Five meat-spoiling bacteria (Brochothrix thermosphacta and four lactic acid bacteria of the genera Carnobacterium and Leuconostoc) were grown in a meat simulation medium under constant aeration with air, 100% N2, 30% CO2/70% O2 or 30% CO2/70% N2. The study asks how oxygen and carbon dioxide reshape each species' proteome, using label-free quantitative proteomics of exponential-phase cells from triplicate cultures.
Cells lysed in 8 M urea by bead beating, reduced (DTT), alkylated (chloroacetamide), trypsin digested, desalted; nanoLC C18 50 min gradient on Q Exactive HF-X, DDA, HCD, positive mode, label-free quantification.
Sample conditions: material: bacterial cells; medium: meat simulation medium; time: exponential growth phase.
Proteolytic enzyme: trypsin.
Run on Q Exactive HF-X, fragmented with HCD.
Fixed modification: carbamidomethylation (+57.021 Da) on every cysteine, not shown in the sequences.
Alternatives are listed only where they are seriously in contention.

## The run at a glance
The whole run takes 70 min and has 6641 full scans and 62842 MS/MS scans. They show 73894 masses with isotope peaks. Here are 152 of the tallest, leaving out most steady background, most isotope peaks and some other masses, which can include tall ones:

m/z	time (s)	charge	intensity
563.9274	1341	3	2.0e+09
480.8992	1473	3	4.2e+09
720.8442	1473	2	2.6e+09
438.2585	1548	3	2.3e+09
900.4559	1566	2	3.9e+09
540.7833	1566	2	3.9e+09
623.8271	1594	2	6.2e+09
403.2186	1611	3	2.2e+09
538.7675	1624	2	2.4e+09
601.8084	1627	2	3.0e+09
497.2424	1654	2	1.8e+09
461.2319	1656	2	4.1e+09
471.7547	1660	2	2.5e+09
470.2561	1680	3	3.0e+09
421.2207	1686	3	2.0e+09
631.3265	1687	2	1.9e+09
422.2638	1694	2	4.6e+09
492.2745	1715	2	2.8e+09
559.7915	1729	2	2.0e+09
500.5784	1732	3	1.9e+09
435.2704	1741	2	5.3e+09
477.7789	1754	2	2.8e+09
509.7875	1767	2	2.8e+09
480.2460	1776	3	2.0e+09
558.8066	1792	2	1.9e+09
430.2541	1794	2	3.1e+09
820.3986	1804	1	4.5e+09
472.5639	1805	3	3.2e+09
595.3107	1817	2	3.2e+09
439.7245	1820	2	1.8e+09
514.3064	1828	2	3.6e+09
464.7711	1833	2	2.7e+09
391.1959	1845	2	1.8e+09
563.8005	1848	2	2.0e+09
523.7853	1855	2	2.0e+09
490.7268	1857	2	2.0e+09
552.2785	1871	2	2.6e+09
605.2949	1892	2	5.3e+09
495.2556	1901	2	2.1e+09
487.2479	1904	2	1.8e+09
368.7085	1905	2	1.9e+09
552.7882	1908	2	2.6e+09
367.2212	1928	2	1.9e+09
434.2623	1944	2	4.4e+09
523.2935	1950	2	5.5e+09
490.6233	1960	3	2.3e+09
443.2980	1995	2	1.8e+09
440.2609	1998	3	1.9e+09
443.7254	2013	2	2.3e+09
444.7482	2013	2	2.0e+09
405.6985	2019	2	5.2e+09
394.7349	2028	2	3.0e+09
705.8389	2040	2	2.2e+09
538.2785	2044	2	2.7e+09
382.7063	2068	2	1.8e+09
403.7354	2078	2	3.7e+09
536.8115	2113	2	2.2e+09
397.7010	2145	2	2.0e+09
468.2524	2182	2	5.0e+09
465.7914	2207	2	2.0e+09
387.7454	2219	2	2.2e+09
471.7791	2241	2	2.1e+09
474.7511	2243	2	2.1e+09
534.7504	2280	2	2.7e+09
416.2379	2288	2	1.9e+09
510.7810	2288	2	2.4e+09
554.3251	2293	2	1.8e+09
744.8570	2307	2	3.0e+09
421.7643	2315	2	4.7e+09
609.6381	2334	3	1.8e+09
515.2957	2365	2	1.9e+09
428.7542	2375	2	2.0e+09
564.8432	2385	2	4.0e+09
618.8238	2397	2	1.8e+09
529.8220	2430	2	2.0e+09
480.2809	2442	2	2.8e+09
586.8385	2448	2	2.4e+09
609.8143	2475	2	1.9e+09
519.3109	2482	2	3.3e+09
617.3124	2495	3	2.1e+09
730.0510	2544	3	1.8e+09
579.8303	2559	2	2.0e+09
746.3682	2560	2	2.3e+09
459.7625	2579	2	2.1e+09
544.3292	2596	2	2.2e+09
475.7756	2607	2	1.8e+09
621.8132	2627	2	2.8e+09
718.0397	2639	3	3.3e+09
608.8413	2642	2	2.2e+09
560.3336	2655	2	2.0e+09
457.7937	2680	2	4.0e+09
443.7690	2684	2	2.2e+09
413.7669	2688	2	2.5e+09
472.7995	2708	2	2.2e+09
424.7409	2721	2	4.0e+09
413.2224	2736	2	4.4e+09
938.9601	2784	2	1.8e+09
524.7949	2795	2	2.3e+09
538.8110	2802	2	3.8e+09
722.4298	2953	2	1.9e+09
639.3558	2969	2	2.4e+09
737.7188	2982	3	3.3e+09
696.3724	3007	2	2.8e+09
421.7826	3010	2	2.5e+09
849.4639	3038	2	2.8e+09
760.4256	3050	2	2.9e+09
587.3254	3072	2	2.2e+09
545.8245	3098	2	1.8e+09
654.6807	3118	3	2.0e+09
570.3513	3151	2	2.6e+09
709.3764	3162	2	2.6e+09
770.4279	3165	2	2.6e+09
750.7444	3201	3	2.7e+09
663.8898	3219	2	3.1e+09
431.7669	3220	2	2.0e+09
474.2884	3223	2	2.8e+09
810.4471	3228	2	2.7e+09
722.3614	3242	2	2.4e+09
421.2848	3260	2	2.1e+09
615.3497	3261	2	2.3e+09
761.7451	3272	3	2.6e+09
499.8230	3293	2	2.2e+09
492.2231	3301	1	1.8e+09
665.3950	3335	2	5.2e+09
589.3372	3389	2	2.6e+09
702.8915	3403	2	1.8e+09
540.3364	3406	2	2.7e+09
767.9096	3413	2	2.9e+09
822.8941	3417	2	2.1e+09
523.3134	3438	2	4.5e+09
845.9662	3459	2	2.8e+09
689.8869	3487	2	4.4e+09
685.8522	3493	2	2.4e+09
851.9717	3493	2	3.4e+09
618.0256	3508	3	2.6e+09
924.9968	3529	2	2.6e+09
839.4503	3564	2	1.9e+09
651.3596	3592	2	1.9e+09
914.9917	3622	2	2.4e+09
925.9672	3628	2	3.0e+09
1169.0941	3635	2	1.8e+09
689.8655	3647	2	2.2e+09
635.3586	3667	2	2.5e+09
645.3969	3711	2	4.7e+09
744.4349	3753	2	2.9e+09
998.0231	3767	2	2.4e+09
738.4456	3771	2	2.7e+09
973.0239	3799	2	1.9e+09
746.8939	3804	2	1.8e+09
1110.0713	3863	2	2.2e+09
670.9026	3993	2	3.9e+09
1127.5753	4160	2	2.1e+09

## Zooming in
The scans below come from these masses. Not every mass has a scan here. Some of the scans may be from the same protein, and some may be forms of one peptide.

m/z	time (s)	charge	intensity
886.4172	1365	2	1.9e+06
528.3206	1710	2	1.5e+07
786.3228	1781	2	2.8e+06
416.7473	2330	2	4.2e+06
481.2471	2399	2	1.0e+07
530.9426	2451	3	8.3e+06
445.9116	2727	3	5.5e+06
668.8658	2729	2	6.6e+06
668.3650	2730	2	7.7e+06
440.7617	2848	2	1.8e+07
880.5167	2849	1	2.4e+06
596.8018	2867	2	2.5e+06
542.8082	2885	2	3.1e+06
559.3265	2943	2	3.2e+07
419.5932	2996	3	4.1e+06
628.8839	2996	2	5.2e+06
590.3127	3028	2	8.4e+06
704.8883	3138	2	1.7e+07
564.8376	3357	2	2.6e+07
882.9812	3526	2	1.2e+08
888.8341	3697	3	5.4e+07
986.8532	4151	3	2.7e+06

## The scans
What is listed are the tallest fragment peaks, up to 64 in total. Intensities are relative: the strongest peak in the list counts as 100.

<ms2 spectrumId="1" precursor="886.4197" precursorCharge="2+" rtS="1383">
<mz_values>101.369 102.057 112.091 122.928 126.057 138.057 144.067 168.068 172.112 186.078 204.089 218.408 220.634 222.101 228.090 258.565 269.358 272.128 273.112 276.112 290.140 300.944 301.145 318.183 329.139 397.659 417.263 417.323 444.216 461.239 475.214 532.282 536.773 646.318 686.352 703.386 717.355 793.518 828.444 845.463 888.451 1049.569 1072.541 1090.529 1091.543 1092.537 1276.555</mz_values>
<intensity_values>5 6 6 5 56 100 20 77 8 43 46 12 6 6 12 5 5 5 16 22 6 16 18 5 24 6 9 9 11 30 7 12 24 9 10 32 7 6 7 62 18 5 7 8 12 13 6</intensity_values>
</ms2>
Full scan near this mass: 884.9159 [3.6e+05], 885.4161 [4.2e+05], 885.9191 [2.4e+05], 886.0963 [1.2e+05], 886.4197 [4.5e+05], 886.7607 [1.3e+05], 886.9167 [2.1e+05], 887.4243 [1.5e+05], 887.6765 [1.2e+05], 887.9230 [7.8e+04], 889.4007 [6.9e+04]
Proposed sequence: unassigned

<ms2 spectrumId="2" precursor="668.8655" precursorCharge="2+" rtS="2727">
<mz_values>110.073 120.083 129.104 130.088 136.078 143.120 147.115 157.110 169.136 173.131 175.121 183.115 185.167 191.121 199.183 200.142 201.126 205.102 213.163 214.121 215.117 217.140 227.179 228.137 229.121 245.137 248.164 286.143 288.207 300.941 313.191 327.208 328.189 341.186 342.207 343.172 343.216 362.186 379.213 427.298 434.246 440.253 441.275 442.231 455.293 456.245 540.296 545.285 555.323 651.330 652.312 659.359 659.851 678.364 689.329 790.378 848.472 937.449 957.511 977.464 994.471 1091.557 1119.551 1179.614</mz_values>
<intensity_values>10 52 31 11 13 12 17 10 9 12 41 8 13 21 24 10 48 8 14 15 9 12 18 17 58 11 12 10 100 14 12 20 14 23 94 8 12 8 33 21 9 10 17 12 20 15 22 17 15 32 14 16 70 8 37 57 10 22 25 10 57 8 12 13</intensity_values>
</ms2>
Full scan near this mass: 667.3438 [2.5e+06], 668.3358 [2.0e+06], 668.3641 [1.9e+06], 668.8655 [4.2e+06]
Proposed sequence: RGETLSLAEFGR via the M+1 peak (prob. 0.80); alternatively something else (prob. 0.20)
Peak assignments:
* 659.851 = parent-NH3^2+
* 120.083 = imm. F
* 175.121 = y1
* 379.213 = y3
* 957.511 = b9
* 659.359 = parent-H2O^2+
* 1179.614 = y11
* 157.110 = y1-H2O
* 215.117 = y2-NH3
* 362.186 = y3-NH3

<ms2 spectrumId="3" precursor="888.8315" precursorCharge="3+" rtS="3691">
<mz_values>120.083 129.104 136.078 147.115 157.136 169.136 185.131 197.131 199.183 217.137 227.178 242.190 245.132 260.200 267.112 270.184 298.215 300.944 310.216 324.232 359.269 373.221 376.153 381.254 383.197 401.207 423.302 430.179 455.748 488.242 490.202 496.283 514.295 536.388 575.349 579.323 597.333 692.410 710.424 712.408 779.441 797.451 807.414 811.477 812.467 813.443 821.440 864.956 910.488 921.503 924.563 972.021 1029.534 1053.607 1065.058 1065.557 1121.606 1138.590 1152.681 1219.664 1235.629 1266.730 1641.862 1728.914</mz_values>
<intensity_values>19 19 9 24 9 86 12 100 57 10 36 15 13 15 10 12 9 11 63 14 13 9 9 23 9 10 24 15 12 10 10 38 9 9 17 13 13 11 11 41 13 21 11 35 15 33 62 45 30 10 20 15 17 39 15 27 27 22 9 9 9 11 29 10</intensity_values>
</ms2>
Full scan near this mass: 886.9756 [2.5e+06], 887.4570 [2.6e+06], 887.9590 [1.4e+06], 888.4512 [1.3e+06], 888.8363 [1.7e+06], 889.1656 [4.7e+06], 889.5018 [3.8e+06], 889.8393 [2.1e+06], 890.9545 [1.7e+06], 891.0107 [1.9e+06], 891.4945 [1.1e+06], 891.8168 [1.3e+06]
Proposed sequence: LLPVLADTLSPYDNVEIVHTDVLK (prob. 0.99)
Peak assignments:
* 197.131 = int PV
* 169.136 = int PV-CO
* 310.216 = int LPV
* 821.440 = y14^2+
* 199.183 = a2
* 864.956 = y15^2+
* 712.408 = y6
* 1053.607 = y9
* 496.283 = int PVLAD
* 227.178 = b2
* 811.477 = y7
* 813.443 = y22^3+
* 1641.862 = y14
* 1065.557 = y19^2+ 13C
* 1121.606 = y20^2+
* 423.302 = b4
* 147.115 = y1
* 381.254 = int PVLA
* 924.563 = y8
* 129.104 = y1-H2O
* 1029.534 = y18^2+
* 575.349 = y5
* 260.200 = y2
* 242.190 = y2-H2O
* 1065.058 = y19^2+
* 972.021 = y17^2+
* 324.232 = b3
* 597.333 = int PVLADT
* 359.269 = y3
* 185.131 = int LA
* 1266.730 = y11
* 401.207 = int LADT
* 490.202 = int PYDN
* 1728.914 = y15
* 921.503 = y16^2+
* 376.153 = int PYD
* 1219.664 = y22^2+
* 1152.681 = y10
* 157.136 = int LA-CO
* 136.078 = imm. Y
* 536.388 = b5

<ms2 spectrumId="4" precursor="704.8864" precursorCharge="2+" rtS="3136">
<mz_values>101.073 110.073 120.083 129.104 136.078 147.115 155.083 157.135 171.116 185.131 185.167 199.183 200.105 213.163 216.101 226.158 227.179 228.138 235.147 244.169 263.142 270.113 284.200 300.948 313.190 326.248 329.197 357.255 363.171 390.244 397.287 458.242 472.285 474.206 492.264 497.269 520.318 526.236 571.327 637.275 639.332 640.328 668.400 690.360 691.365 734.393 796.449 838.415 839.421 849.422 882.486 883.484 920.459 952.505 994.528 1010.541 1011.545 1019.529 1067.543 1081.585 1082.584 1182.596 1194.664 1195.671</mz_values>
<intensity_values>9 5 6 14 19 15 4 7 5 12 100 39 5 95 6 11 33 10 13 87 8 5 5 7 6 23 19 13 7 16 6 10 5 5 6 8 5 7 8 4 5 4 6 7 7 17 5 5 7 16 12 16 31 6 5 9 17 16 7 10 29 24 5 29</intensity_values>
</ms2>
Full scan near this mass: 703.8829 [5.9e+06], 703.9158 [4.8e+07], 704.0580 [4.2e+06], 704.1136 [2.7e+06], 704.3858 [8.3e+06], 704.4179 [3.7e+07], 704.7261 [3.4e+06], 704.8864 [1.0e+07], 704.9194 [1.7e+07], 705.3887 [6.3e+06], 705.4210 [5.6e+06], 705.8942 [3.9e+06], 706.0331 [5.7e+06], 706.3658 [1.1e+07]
Proposed sequence: IIYVADYIEPGR (prob. 0.99)
Peak assignments:
* 199.183 = a2
* 227.179 = b2
* 920.459 = y8
* 1182.596 = y10
* 136.078 = imm. Y
* 329.197 = y3
* 734.393 = y6
* 390.244 = b3
* 849.422 = y7
* 1019.529 = y9
* 458.242 = y4
* 571.327 = y5
* 639.332 = y11-H2O^2+

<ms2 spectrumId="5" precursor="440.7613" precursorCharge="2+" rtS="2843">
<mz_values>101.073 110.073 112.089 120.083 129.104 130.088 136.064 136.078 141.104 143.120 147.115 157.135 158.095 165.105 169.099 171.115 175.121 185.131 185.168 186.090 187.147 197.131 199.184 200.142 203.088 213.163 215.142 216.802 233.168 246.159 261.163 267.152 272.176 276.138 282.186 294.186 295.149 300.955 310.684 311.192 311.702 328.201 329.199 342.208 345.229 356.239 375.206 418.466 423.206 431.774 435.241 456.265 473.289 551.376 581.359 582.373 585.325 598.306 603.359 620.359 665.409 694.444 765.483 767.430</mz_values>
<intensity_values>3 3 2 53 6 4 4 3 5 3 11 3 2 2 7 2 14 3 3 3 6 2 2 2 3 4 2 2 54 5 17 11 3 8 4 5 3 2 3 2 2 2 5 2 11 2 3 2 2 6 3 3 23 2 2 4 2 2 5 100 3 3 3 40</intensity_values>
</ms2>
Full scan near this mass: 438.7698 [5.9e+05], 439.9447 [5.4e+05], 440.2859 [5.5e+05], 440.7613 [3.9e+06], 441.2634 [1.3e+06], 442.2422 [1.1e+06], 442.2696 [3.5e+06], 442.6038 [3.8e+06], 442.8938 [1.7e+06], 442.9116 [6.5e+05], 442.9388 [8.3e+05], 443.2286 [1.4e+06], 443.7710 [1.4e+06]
Proposed sequence: IFFQVAR (prob. 0.98)
Peak assignments:
* 620.359 = y5
* 233.168 = a2
* 120.083 = imm. F
* 767.430 = y6
* 473.289 = y4
* 261.163 = b2
* 175.121 = y1
* 345.229 = y3
* 267.152 = int FF-CO
* 276.138 = int FQ
* 246.159 = y2
* 295.149 = int FF
* 375.206 = int FQV
* 143.120 = int VA-CO
* 456.265 = y4-NH3
* 310.684 = y5^2+
* 101.073 = imm. Q
* 158.095 = y1-NH3
* 171.115 = int VA
* 112.089 = imm. R-NH3
* 328.201 = y3-NH3
* 423.206 = int FFQ

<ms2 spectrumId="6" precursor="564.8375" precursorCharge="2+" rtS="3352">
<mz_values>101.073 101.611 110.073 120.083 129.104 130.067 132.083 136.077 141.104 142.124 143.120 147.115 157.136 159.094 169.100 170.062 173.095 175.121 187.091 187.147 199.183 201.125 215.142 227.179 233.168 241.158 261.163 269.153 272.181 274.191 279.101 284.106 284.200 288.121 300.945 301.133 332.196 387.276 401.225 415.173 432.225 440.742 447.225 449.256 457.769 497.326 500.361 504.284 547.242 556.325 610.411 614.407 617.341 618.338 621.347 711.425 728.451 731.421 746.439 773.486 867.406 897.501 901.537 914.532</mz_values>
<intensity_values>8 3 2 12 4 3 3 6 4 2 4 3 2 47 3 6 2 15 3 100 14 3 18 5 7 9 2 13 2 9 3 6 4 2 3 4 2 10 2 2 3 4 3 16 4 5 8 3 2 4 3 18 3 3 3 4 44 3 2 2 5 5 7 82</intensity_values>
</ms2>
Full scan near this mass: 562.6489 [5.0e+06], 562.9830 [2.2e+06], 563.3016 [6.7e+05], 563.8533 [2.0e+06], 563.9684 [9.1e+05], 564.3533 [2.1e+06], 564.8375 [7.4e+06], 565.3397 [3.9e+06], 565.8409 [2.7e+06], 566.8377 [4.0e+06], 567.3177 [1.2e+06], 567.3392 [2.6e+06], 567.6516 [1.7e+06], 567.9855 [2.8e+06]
Proposed sequence: TLWNNLLVR (prob. 0.99)
Peak assignments:
* 187.147 = a2
* 914.532 = y7
* 159.094 = imm. W
* 728.451 = y6
* 614.407 = y5
* 215.142 = b2
* 449.256 = y7-NH3^2+
* 175.121 = y1
* 199.183 = int LL-CO
* 387.276 = y3
* 274.191 = y2
* 500.361 = y4
* 897.501 = y7-NH3
* 227.179 = int LL
* 301.133 = int WN
* 556.325 = parent-NH3^2+
* 457.769 = y7^2+
* 711.425 = y6-NH3
* 401.225 = b3

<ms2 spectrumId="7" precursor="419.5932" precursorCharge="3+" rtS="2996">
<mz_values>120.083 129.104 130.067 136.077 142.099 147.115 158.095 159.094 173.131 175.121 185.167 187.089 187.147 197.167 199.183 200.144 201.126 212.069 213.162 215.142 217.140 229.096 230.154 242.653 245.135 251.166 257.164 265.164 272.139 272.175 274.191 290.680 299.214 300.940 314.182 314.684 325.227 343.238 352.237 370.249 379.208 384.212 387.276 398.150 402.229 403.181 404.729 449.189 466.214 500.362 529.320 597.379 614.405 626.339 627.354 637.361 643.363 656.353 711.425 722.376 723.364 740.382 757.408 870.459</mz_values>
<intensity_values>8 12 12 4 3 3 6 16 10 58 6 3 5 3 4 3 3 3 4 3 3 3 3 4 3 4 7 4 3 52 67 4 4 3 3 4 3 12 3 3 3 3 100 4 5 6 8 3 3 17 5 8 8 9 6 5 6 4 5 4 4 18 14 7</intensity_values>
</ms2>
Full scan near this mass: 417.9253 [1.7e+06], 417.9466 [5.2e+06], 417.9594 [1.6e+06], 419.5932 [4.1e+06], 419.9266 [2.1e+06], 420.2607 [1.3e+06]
Against scan 6, the neutral mass is about 128.10 Da heavier. Recurring here: that scan's y1, y2, y3, y4 and y5. Moved by the same mass: scan 6's b2 to 343.238 (b3 here), b3 to 529.320 (b4 here).
Proposed sequence: KTLWNNLLVR (prob. 0.99)
Peak assignments:
* 387.276 = y3
* 274.191 = y2
* 175.121 = y1
* 740.382 = b6-NH3
* 500.362 = y4
* 159.094 = imm. W
* 757.408 = b6
* 343.238 = b3
* 626.339 = b5-NH3
* 597.379 = y5-NH3
* 614.405 = y5
* 257.164 = y2-NH3
* 643.363 = b5
* 185.167 = int LV-CO
* 158.095 = y1-NH3
* 529.320 = b4
* 711.425 = y6-NH3
* 187.147 = int TL-CO
* 213.162 = int LV
* 265.164 = b4^2+
* 229.096 = int NN
* 379.208 = b6^2+
* 230.154 = b2
* 215.142 = int TL
* 370.249 = y3-NH3
* 325.227 = b3-H2O

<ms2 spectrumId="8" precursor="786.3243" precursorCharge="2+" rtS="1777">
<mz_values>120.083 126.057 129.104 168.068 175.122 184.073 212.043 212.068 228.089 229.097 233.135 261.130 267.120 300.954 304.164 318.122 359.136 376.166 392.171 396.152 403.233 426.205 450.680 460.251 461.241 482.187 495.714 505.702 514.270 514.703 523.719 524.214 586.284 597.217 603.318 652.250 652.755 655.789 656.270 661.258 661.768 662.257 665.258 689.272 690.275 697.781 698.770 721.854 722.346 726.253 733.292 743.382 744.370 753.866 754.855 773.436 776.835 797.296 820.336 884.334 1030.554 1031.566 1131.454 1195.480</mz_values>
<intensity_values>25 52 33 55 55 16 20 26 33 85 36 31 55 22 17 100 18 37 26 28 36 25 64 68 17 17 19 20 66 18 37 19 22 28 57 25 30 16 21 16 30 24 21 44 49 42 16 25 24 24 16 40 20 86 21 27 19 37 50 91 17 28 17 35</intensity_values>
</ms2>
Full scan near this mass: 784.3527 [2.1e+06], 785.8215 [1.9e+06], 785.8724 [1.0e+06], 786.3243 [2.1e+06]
Proposed sequence: no peptide assigned

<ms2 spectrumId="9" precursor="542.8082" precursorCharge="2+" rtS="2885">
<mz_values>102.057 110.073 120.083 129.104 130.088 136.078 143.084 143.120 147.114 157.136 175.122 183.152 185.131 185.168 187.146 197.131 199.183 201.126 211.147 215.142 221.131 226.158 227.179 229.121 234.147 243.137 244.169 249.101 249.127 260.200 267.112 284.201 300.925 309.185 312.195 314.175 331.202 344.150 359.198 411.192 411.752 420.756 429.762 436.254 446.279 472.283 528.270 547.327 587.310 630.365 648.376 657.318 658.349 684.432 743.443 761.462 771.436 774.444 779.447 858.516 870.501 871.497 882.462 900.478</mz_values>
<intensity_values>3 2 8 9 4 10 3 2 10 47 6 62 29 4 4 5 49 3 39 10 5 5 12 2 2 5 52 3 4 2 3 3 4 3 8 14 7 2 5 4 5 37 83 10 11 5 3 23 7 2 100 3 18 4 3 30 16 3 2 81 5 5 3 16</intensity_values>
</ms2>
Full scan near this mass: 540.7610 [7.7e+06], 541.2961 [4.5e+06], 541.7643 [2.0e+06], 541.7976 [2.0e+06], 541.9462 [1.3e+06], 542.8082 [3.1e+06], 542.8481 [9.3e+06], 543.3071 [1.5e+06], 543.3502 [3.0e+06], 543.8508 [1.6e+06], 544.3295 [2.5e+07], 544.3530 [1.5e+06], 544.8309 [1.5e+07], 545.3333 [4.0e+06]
Proposed sequence: ALELADIDPK (prob. 0.99)
Peak assignments:
* 244.169 = y2
* 157.136 = a2
* 185.131 = b2
* 658.349 = y6
* 900.478 = y8
* 771.436 = y7
* 314.175 = b3
* 147.114 = y1
* 129.104 = y1-H2O
* 587.310 = y5
* 472.283 = y4
* 226.158 = y2-H2O
* 359.198 = y3
* 130.088 = y1-NH3
* 102.057 = imm. E
* 882.462 = y8-H2O
* 344.150 = int DID

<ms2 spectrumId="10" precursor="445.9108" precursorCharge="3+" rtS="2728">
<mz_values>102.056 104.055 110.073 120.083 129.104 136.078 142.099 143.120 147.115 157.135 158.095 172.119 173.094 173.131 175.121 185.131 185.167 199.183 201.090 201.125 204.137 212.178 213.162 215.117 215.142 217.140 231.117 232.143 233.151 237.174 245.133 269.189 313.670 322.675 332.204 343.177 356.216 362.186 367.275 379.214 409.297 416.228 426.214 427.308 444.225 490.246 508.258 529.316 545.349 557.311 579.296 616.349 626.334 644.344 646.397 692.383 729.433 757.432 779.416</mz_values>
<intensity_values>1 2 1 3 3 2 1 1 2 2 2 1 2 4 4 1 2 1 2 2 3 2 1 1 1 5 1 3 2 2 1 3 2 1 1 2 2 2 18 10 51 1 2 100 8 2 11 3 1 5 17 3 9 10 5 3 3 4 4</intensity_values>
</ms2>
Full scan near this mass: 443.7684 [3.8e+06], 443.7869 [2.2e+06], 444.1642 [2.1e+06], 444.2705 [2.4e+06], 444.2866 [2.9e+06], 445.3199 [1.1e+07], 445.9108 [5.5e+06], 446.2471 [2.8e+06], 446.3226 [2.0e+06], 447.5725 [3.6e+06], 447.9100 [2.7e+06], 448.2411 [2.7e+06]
Proposed sequence: RGETLSLAEFGR (prob. 0.99)
Peak assignments:
* 579.296 = y5
* 508.258 = y4
* 644.344 = b6
* 379.214 = y3
* 626.334 = b6-H2O
* 444.225 = b4
* 557.311 = b5
* 175.121 = y1
* 757.432 = b7
* 779.416 = y7
* 120.083 = imm. F
* 692.383 = y6
* 529.316 = a5
* 729.433 = a7
* 232.143 = y2
* 616.349 = a6
* 158.095 = y1-NH3
* 362.186 = y3-NH3
* 426.214 = b4-H2O
* 313.670 = b6-H2O^2+
* 490.246 = y4-H2O
* 343.177 = b3
* 215.117 = y2-NH3
* 416.228 = a4
* 322.675 = b6^2+
* 102.056 = imm. E

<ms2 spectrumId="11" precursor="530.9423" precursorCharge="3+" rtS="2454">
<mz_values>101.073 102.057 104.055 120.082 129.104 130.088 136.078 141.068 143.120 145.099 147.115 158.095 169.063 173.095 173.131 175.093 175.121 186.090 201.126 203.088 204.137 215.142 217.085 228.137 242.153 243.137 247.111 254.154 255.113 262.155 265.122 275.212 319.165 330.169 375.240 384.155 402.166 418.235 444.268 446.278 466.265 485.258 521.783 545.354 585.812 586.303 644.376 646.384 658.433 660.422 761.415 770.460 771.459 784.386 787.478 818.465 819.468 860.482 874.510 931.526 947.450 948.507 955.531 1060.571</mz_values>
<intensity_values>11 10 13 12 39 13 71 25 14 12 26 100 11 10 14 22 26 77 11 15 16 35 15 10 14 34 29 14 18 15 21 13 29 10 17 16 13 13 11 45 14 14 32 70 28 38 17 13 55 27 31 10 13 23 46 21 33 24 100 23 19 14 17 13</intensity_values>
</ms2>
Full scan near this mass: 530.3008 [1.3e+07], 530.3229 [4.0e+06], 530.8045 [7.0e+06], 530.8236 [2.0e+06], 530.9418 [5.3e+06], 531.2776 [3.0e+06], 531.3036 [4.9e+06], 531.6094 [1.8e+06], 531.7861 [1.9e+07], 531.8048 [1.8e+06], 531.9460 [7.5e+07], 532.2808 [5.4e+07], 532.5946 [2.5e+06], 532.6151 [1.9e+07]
Proposed sequence: TKSDIVYGNQYFR (prob. 0.90)
Peak assignments:
* 158.095 = y1-NH3
* 136.078 = imm. Y
* 175.121 = y1
* 784.386 = y6
* 947.450 = y7
* 485.258 = y3
* 120.082 = imm. F

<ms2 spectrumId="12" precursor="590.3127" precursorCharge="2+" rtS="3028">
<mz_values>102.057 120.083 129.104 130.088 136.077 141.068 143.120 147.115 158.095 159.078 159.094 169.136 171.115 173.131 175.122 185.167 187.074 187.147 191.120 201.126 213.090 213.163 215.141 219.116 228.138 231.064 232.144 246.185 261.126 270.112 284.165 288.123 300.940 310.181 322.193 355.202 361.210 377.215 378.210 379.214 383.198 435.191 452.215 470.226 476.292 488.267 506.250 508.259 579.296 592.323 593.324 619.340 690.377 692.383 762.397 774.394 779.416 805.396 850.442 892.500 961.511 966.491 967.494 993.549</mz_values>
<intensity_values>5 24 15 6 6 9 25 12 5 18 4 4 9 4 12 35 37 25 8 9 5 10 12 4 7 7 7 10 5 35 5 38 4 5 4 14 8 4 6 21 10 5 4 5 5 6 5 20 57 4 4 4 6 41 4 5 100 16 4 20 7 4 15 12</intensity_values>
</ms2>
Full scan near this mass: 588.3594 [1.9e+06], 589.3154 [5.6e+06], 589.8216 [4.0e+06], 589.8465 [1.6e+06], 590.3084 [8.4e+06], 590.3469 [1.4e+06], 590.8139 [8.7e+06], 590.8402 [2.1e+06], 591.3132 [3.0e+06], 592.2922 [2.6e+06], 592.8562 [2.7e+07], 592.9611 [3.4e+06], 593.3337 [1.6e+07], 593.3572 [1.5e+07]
Against scan 10, this peptide measures about 156.10 Da lighter. Shared peaks include that scan's y1, y2, y3, y4, y5, y6 and y7. Moved by the same mass: that scan's b3 to 187.074 (b2 here), b4 to 288.123 (b3 here).
Proposed sequence: GETLSLAEFGR (prob. 0.99)
Peak assignments:
* 779.416 = y7
* 579.296 = y5
* 692.383 = y6
* 288.123 = b3
* 187.074 = b2
* 270.112 = b3-H2O
* 187.147 = int TL-CO
* 120.083 = imm. F
* 379.214 = y3
* 508.259 = y4
* 892.500 = y8
* 159.078 = a2
* 993.549 = y9
* 215.141 = int TL
* 175.122 = y1
* 383.198 = b4-H2O
* 201.126 = int LS
* 232.144 = y2
* 102.057 = imm. E
* 158.095 = y1-NH3
* 173.131 = int LS-CO

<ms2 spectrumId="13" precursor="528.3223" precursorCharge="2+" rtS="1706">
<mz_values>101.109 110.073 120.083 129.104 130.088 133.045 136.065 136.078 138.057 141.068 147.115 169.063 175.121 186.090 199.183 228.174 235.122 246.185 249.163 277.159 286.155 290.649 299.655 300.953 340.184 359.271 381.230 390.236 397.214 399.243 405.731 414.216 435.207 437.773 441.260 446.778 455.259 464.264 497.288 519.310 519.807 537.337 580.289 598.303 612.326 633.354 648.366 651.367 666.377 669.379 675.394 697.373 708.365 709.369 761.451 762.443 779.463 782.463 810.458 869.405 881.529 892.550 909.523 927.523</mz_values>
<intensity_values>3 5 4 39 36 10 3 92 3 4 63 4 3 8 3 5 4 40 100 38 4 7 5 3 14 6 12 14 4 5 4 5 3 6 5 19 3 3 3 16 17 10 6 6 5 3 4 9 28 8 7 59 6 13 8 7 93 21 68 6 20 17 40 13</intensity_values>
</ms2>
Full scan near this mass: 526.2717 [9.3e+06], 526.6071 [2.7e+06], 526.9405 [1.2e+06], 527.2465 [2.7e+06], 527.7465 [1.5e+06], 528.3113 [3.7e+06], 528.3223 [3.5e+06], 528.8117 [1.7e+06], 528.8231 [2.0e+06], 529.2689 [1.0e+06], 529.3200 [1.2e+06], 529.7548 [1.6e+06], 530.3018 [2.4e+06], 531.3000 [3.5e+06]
Proposed sequence: REQPSVIVK (prob. 0.99)
Peak assignments:
* 810.458 = b7
* 147.115 = y1
* 697.373 = b6
* 246.185 = y2
* 909.523 = b8
* 129.104 = y1-H2O
* 130.088 = y1-NH3
* 782.463 = a7
* 881.529 = y8-H2O
* 519.807 = parent-NH3^2+
* 340.184 = b6-H2O^2+
* 669.379 = a6
* 290.649 = b5-H2O^2+
* 598.303 = b5
* 580.289 = b5-H2O
* 359.271 = y3
* 441.260 = y8-H2O^2+
* 228.174 = y2-H2O
* 299.655 = b5^2+
* 414.216 = b3
* 405.731 = b7^2+
* 286.155 = b2
* 101.109 = imm. K

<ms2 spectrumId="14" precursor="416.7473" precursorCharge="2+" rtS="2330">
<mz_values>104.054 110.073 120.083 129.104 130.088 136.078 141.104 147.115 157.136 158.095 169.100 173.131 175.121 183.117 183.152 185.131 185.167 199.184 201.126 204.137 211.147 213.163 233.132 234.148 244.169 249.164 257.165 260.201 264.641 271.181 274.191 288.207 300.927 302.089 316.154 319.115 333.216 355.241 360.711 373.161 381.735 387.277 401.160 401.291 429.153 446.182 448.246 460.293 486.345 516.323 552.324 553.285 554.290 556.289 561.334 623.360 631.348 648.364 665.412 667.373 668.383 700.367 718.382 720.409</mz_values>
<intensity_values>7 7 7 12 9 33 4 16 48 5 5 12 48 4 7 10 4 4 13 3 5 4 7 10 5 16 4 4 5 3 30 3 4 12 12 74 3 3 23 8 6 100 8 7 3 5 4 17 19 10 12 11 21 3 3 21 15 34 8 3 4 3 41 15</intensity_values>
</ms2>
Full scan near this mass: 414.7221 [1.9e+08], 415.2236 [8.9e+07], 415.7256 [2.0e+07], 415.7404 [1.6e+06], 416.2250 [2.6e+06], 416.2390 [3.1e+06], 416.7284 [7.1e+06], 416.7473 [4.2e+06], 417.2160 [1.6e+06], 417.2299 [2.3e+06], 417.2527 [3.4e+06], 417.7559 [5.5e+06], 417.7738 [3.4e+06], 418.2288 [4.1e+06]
Proposed sequence: unassigned

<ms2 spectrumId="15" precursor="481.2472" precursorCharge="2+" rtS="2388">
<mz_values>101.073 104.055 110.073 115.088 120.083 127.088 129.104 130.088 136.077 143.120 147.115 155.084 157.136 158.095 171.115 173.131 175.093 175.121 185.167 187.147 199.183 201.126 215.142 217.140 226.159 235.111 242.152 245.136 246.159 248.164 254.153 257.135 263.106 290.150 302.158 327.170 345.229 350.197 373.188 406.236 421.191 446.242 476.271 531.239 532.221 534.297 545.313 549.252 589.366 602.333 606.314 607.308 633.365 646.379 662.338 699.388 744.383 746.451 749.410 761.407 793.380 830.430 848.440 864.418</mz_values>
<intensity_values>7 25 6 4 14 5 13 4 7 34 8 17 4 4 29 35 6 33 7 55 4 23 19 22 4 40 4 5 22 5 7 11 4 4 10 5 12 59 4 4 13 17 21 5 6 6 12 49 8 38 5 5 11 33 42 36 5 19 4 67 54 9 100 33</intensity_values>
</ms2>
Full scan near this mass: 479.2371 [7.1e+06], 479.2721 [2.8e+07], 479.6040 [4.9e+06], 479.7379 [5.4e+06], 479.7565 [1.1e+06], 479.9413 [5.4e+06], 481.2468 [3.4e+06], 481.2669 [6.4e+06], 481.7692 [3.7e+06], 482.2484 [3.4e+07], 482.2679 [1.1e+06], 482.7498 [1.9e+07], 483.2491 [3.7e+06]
Proposed sequence: DFPGVAEAR (prob. 0.99)
Peak assignments:
* 350.197 = y7^2+
* 235.111 = a2
* 602.333 = y6
* 699.388 = y7
* 175.121 = y1
* 246.159 = y2
* 446.242 = y4
* 120.083 = imm. F
* 545.313 = y5
* 254.153 = int PGV
* 263.106 = b2
* 158.095 = y1-NH3

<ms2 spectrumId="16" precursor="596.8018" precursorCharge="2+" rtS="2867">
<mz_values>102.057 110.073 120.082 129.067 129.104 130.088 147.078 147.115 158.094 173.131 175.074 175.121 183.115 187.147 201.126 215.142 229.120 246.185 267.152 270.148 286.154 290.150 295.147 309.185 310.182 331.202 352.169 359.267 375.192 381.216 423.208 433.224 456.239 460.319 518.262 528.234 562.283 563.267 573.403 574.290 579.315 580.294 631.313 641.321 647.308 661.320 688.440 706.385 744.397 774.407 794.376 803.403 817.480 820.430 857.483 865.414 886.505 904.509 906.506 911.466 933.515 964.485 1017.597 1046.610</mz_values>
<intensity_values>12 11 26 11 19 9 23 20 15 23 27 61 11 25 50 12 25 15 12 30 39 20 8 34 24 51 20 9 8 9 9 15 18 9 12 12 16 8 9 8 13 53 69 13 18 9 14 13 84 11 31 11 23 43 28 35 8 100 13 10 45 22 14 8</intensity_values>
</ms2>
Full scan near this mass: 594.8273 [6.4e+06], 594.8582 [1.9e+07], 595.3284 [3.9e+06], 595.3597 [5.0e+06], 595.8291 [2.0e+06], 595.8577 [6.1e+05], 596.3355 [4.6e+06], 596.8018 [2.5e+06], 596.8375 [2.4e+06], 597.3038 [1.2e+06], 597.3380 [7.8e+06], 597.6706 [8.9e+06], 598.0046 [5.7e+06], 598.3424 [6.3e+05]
Proposed sequence: EVVAFEIDDR (prob. 0.99)
Peak assignments:
* 175.121 = y1
* 201.126 = a2
* 865.414 = y7
* 794.376 = y6
* 120.082 = imm. F
* 229.120 = b2
* 310.182 = b3-H2O
* 964.485 = y8
* 290.150 = y2
* 647.308 = y5
* 158.094 = y1-NH3
* 518.262 = y4
* 102.057 = a1
* 381.216 = b4-H2O
Likely also present: SSISEDLTIVK (2+, m/z 596.34): y1 147.115, b2 175.074, y2 246.185, y3 359.267, b4 375.192, y4 460.319, y5 573.403, y7 817.480, y8 904.509, y9 1017.597

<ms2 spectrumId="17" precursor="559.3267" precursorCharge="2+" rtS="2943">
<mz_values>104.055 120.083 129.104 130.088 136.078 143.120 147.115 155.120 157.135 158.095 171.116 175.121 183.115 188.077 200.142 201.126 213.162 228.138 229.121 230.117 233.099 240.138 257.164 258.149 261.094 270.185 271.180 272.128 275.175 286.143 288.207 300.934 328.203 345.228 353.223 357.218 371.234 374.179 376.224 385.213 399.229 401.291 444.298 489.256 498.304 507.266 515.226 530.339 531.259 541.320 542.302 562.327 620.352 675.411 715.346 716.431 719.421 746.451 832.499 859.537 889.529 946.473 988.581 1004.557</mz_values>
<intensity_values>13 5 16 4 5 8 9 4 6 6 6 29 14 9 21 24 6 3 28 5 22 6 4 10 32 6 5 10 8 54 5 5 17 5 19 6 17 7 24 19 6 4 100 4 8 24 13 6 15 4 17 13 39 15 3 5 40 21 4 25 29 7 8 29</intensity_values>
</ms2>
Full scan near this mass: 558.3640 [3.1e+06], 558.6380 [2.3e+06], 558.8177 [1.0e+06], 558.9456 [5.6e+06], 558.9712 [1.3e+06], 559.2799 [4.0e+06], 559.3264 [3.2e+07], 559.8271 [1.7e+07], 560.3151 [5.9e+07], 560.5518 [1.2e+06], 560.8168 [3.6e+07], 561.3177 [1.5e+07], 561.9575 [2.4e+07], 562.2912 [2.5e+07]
Proposed sequence: IDGLVIMTQK (prob. 0.99)
Peak assignments:
* 286.143 = b3
* 719.421 = y6
* 620.352 = y5
* 889.529 = y8
* 1004.557 = y9
* 229.121 = b2
* 507.266 = y4
* 376.224 = y3
* 201.126 = a2
* 385.213 = int DGLV
* 371.234 = a4
* 129.104 = y1-H2O
* 104.055 = imm. M
* 258.149 = a3
* 147.115 = y1
* 275.175 = y2
* 270.185 = int GLV
* 399.229 = b4
* 832.499 = y7
* 130.088 = y1-NH3
* 257.164 = y2-H2O
* 489.256 = y4-H2O
Likely also present: MELAITNSLK (2+, m/z 560.31): b2 261.094, b3 374.179, y5 562.327, y6 675.411, y7 746.451, y8 859.537, y9 988.581

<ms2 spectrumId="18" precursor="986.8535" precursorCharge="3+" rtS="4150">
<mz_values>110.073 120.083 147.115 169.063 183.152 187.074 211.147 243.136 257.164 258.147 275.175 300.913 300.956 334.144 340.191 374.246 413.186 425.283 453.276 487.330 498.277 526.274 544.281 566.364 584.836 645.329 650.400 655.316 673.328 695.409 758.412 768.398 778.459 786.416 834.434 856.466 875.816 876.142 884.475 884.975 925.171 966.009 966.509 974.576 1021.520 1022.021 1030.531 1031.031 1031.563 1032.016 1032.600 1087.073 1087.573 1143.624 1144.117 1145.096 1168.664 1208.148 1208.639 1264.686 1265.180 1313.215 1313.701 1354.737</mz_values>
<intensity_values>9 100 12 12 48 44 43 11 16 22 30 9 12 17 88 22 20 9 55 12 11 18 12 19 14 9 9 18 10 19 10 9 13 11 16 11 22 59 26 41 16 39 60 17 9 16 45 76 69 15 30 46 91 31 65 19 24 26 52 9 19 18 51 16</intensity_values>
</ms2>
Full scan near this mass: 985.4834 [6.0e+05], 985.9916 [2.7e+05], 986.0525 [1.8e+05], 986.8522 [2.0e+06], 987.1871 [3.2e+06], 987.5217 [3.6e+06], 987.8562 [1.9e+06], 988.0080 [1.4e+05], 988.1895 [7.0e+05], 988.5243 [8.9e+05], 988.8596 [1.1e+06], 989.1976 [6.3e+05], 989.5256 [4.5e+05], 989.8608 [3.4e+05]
Proposed sequence: EGFPLELLEYGNEIWHGPVGAYLVQK (prob. 0.99)
Peak assignments:
* 120.083 = imm. F
* 1087.573 = y19^2+ 13C
* 340.191 = int PLE
* 1031.031 = y18^2+ 13C
* 1144.117 = y20^2+ 13C
* 966.509 = y17^2+ 13C
* 453.276 = int PLEL
* 1087.073 = y19^2+
* 1030.531 = y18^2+
* 187.074 = b2
* 884.975 = y16^2+ 13C
* 966.009 = y17^2+
* 1143.624 = y20^2+
* 275.175 = y2
* 1208.148 = y21^2+
* 884.475 = y16^2+
* 1168.664 = y11
* 374.246 = y3
* 258.147 = y2-NH3
* 413.186 = b4-H2O
* 566.364 = int PLELL
* 695.409 = int PLELLE
* 1265.180 = y22^2+ 13C
* 526.274 = b5-H2O
* 655.316 = b6-H2O
* 1313.215 = y23^2+
* 334.144 = b3
* 974.576 = y9
* 1022.021 = y18-NH3^2+
* 257.164 = y2-H2O
* 1354.737 = y12
* 584.836 = y11^2+
* 778.459 = y7
* 147.115 = y1
* 487.330 = y4
* 544.281 = b5
* 169.063 = b2-H2O
* 786.416 = b7
* 673.328 = b6
* 650.400 = y5
* 768.398 = b7-H2O
* 110.073 = imm. H
* 1021.520 = y18-H2O^2+
* 1264.686 = y22^2+
* 645.329 = a6

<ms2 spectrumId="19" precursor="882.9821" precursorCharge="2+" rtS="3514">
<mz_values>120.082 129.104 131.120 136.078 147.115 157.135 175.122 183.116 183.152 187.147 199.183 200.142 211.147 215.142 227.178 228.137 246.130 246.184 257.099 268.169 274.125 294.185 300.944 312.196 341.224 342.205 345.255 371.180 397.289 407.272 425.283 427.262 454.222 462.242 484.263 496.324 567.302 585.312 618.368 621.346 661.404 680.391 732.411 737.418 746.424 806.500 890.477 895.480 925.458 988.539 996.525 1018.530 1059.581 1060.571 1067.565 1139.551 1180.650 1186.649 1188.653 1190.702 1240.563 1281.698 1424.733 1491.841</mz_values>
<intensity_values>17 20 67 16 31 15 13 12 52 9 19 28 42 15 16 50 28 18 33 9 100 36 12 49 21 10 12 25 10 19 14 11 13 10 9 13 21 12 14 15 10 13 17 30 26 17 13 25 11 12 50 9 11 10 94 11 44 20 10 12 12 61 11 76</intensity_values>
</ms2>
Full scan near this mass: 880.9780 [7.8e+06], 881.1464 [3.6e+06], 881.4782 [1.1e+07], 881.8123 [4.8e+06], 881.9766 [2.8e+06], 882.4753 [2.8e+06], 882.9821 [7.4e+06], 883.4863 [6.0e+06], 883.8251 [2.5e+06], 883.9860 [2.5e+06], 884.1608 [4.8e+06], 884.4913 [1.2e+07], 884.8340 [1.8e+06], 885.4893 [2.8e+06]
Proposed sequence: ICPLTIATYNSWVVK (prob. 0.99)
Peak assignments:
* 274.125 = b2
* 1067.565 = y9
* 1491.841 = y13
* 1281.698 = y11
* 183.152 = int PL-CO
* 996.525 = y8
* 312.196 = int PLT
* 1180.650 = y10
* 211.147 = int PL
* 294.185 = int PLT-H2O
* 147.115 = y1
* 737.418 = y13-H2O^2+
* 246.130 = a2
* 746.424 = y13^2+
* 371.180 = b3
* 895.480 = y7
* 567.302 = b5-H2O
* 129.104 = y1-H2O
* 246.184 = y2
* 732.411 = y6
* 136.078 = imm. Y
* 215.142 = int LT
* 425.283 = int PLTI
* 618.368 = y5
* 680.391 = b6-H2O
* 585.312 = b5
* 345.255 = y3
* 187.147 = int LT-CO
* 484.263 = b4

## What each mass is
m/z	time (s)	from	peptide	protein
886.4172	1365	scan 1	unlabelled	-
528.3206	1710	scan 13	REQPSVIVK	rsmA
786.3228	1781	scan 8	unlabelled	-
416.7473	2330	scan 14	unlabelled	-
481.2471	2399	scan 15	DFPGVAEAR	yqeK
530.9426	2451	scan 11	TKSDIVYGNQYFR	yqeK
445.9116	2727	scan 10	RGETLSLAEFGR	rsmA
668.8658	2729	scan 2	RGETLSLAEFGR via the M+1 peak (uncertain)	rsmA, if the peptide is right
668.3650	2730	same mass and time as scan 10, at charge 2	RGETLSLAEFGR	rsmA
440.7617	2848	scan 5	IFFQVAR	rsmA
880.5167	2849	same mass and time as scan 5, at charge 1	IFFQVAR	rsmA
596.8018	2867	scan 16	EVVAFEIDDR	rsmA
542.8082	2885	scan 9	ALELADIDPK	rsmA
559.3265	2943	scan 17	IDGLVIMTQK	rsmA
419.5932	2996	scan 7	KTLWNNLLVR	rsmA
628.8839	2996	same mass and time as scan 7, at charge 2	KTLWNNLLVR	rsmA
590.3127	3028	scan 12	GETLSLAEFGR	rsmA
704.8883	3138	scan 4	IIYVADYIEPGR	yqeK
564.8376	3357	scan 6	TLWNNLLVR	rsmA
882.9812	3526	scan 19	ICPLTIATYNSWVVK	yqeK
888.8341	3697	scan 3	LLPVLADTLSPYDNVEIVHTDVLK	rsmA
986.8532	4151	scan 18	EGFPLELLEYGNEIWHGPVGAYLVQK	yqeK

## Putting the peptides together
- Scans 3, 5, 6, 7, 9, 10, 12, 13, 16 and 17: 10 peptides of Ribosomal RNA small subunit methyltransferase A (rsmA, A0AAW9JXE1). These scans cover residues 74-107, 149-158, 213-221, 225-231, 239-248, 262-271 and 273-284 of its 297 residues. Scan 2 may belong here too.
- Scans 4, 11, 15, 18 and 19: 5 peptides of bis(5'-nucleosyl)-tetraphosphatase (symmetrical) (yqeK, A0AAW9K8J5). These scans cover residues 2-14, 82-107, 136-156 and 185-199 of its 200 residues.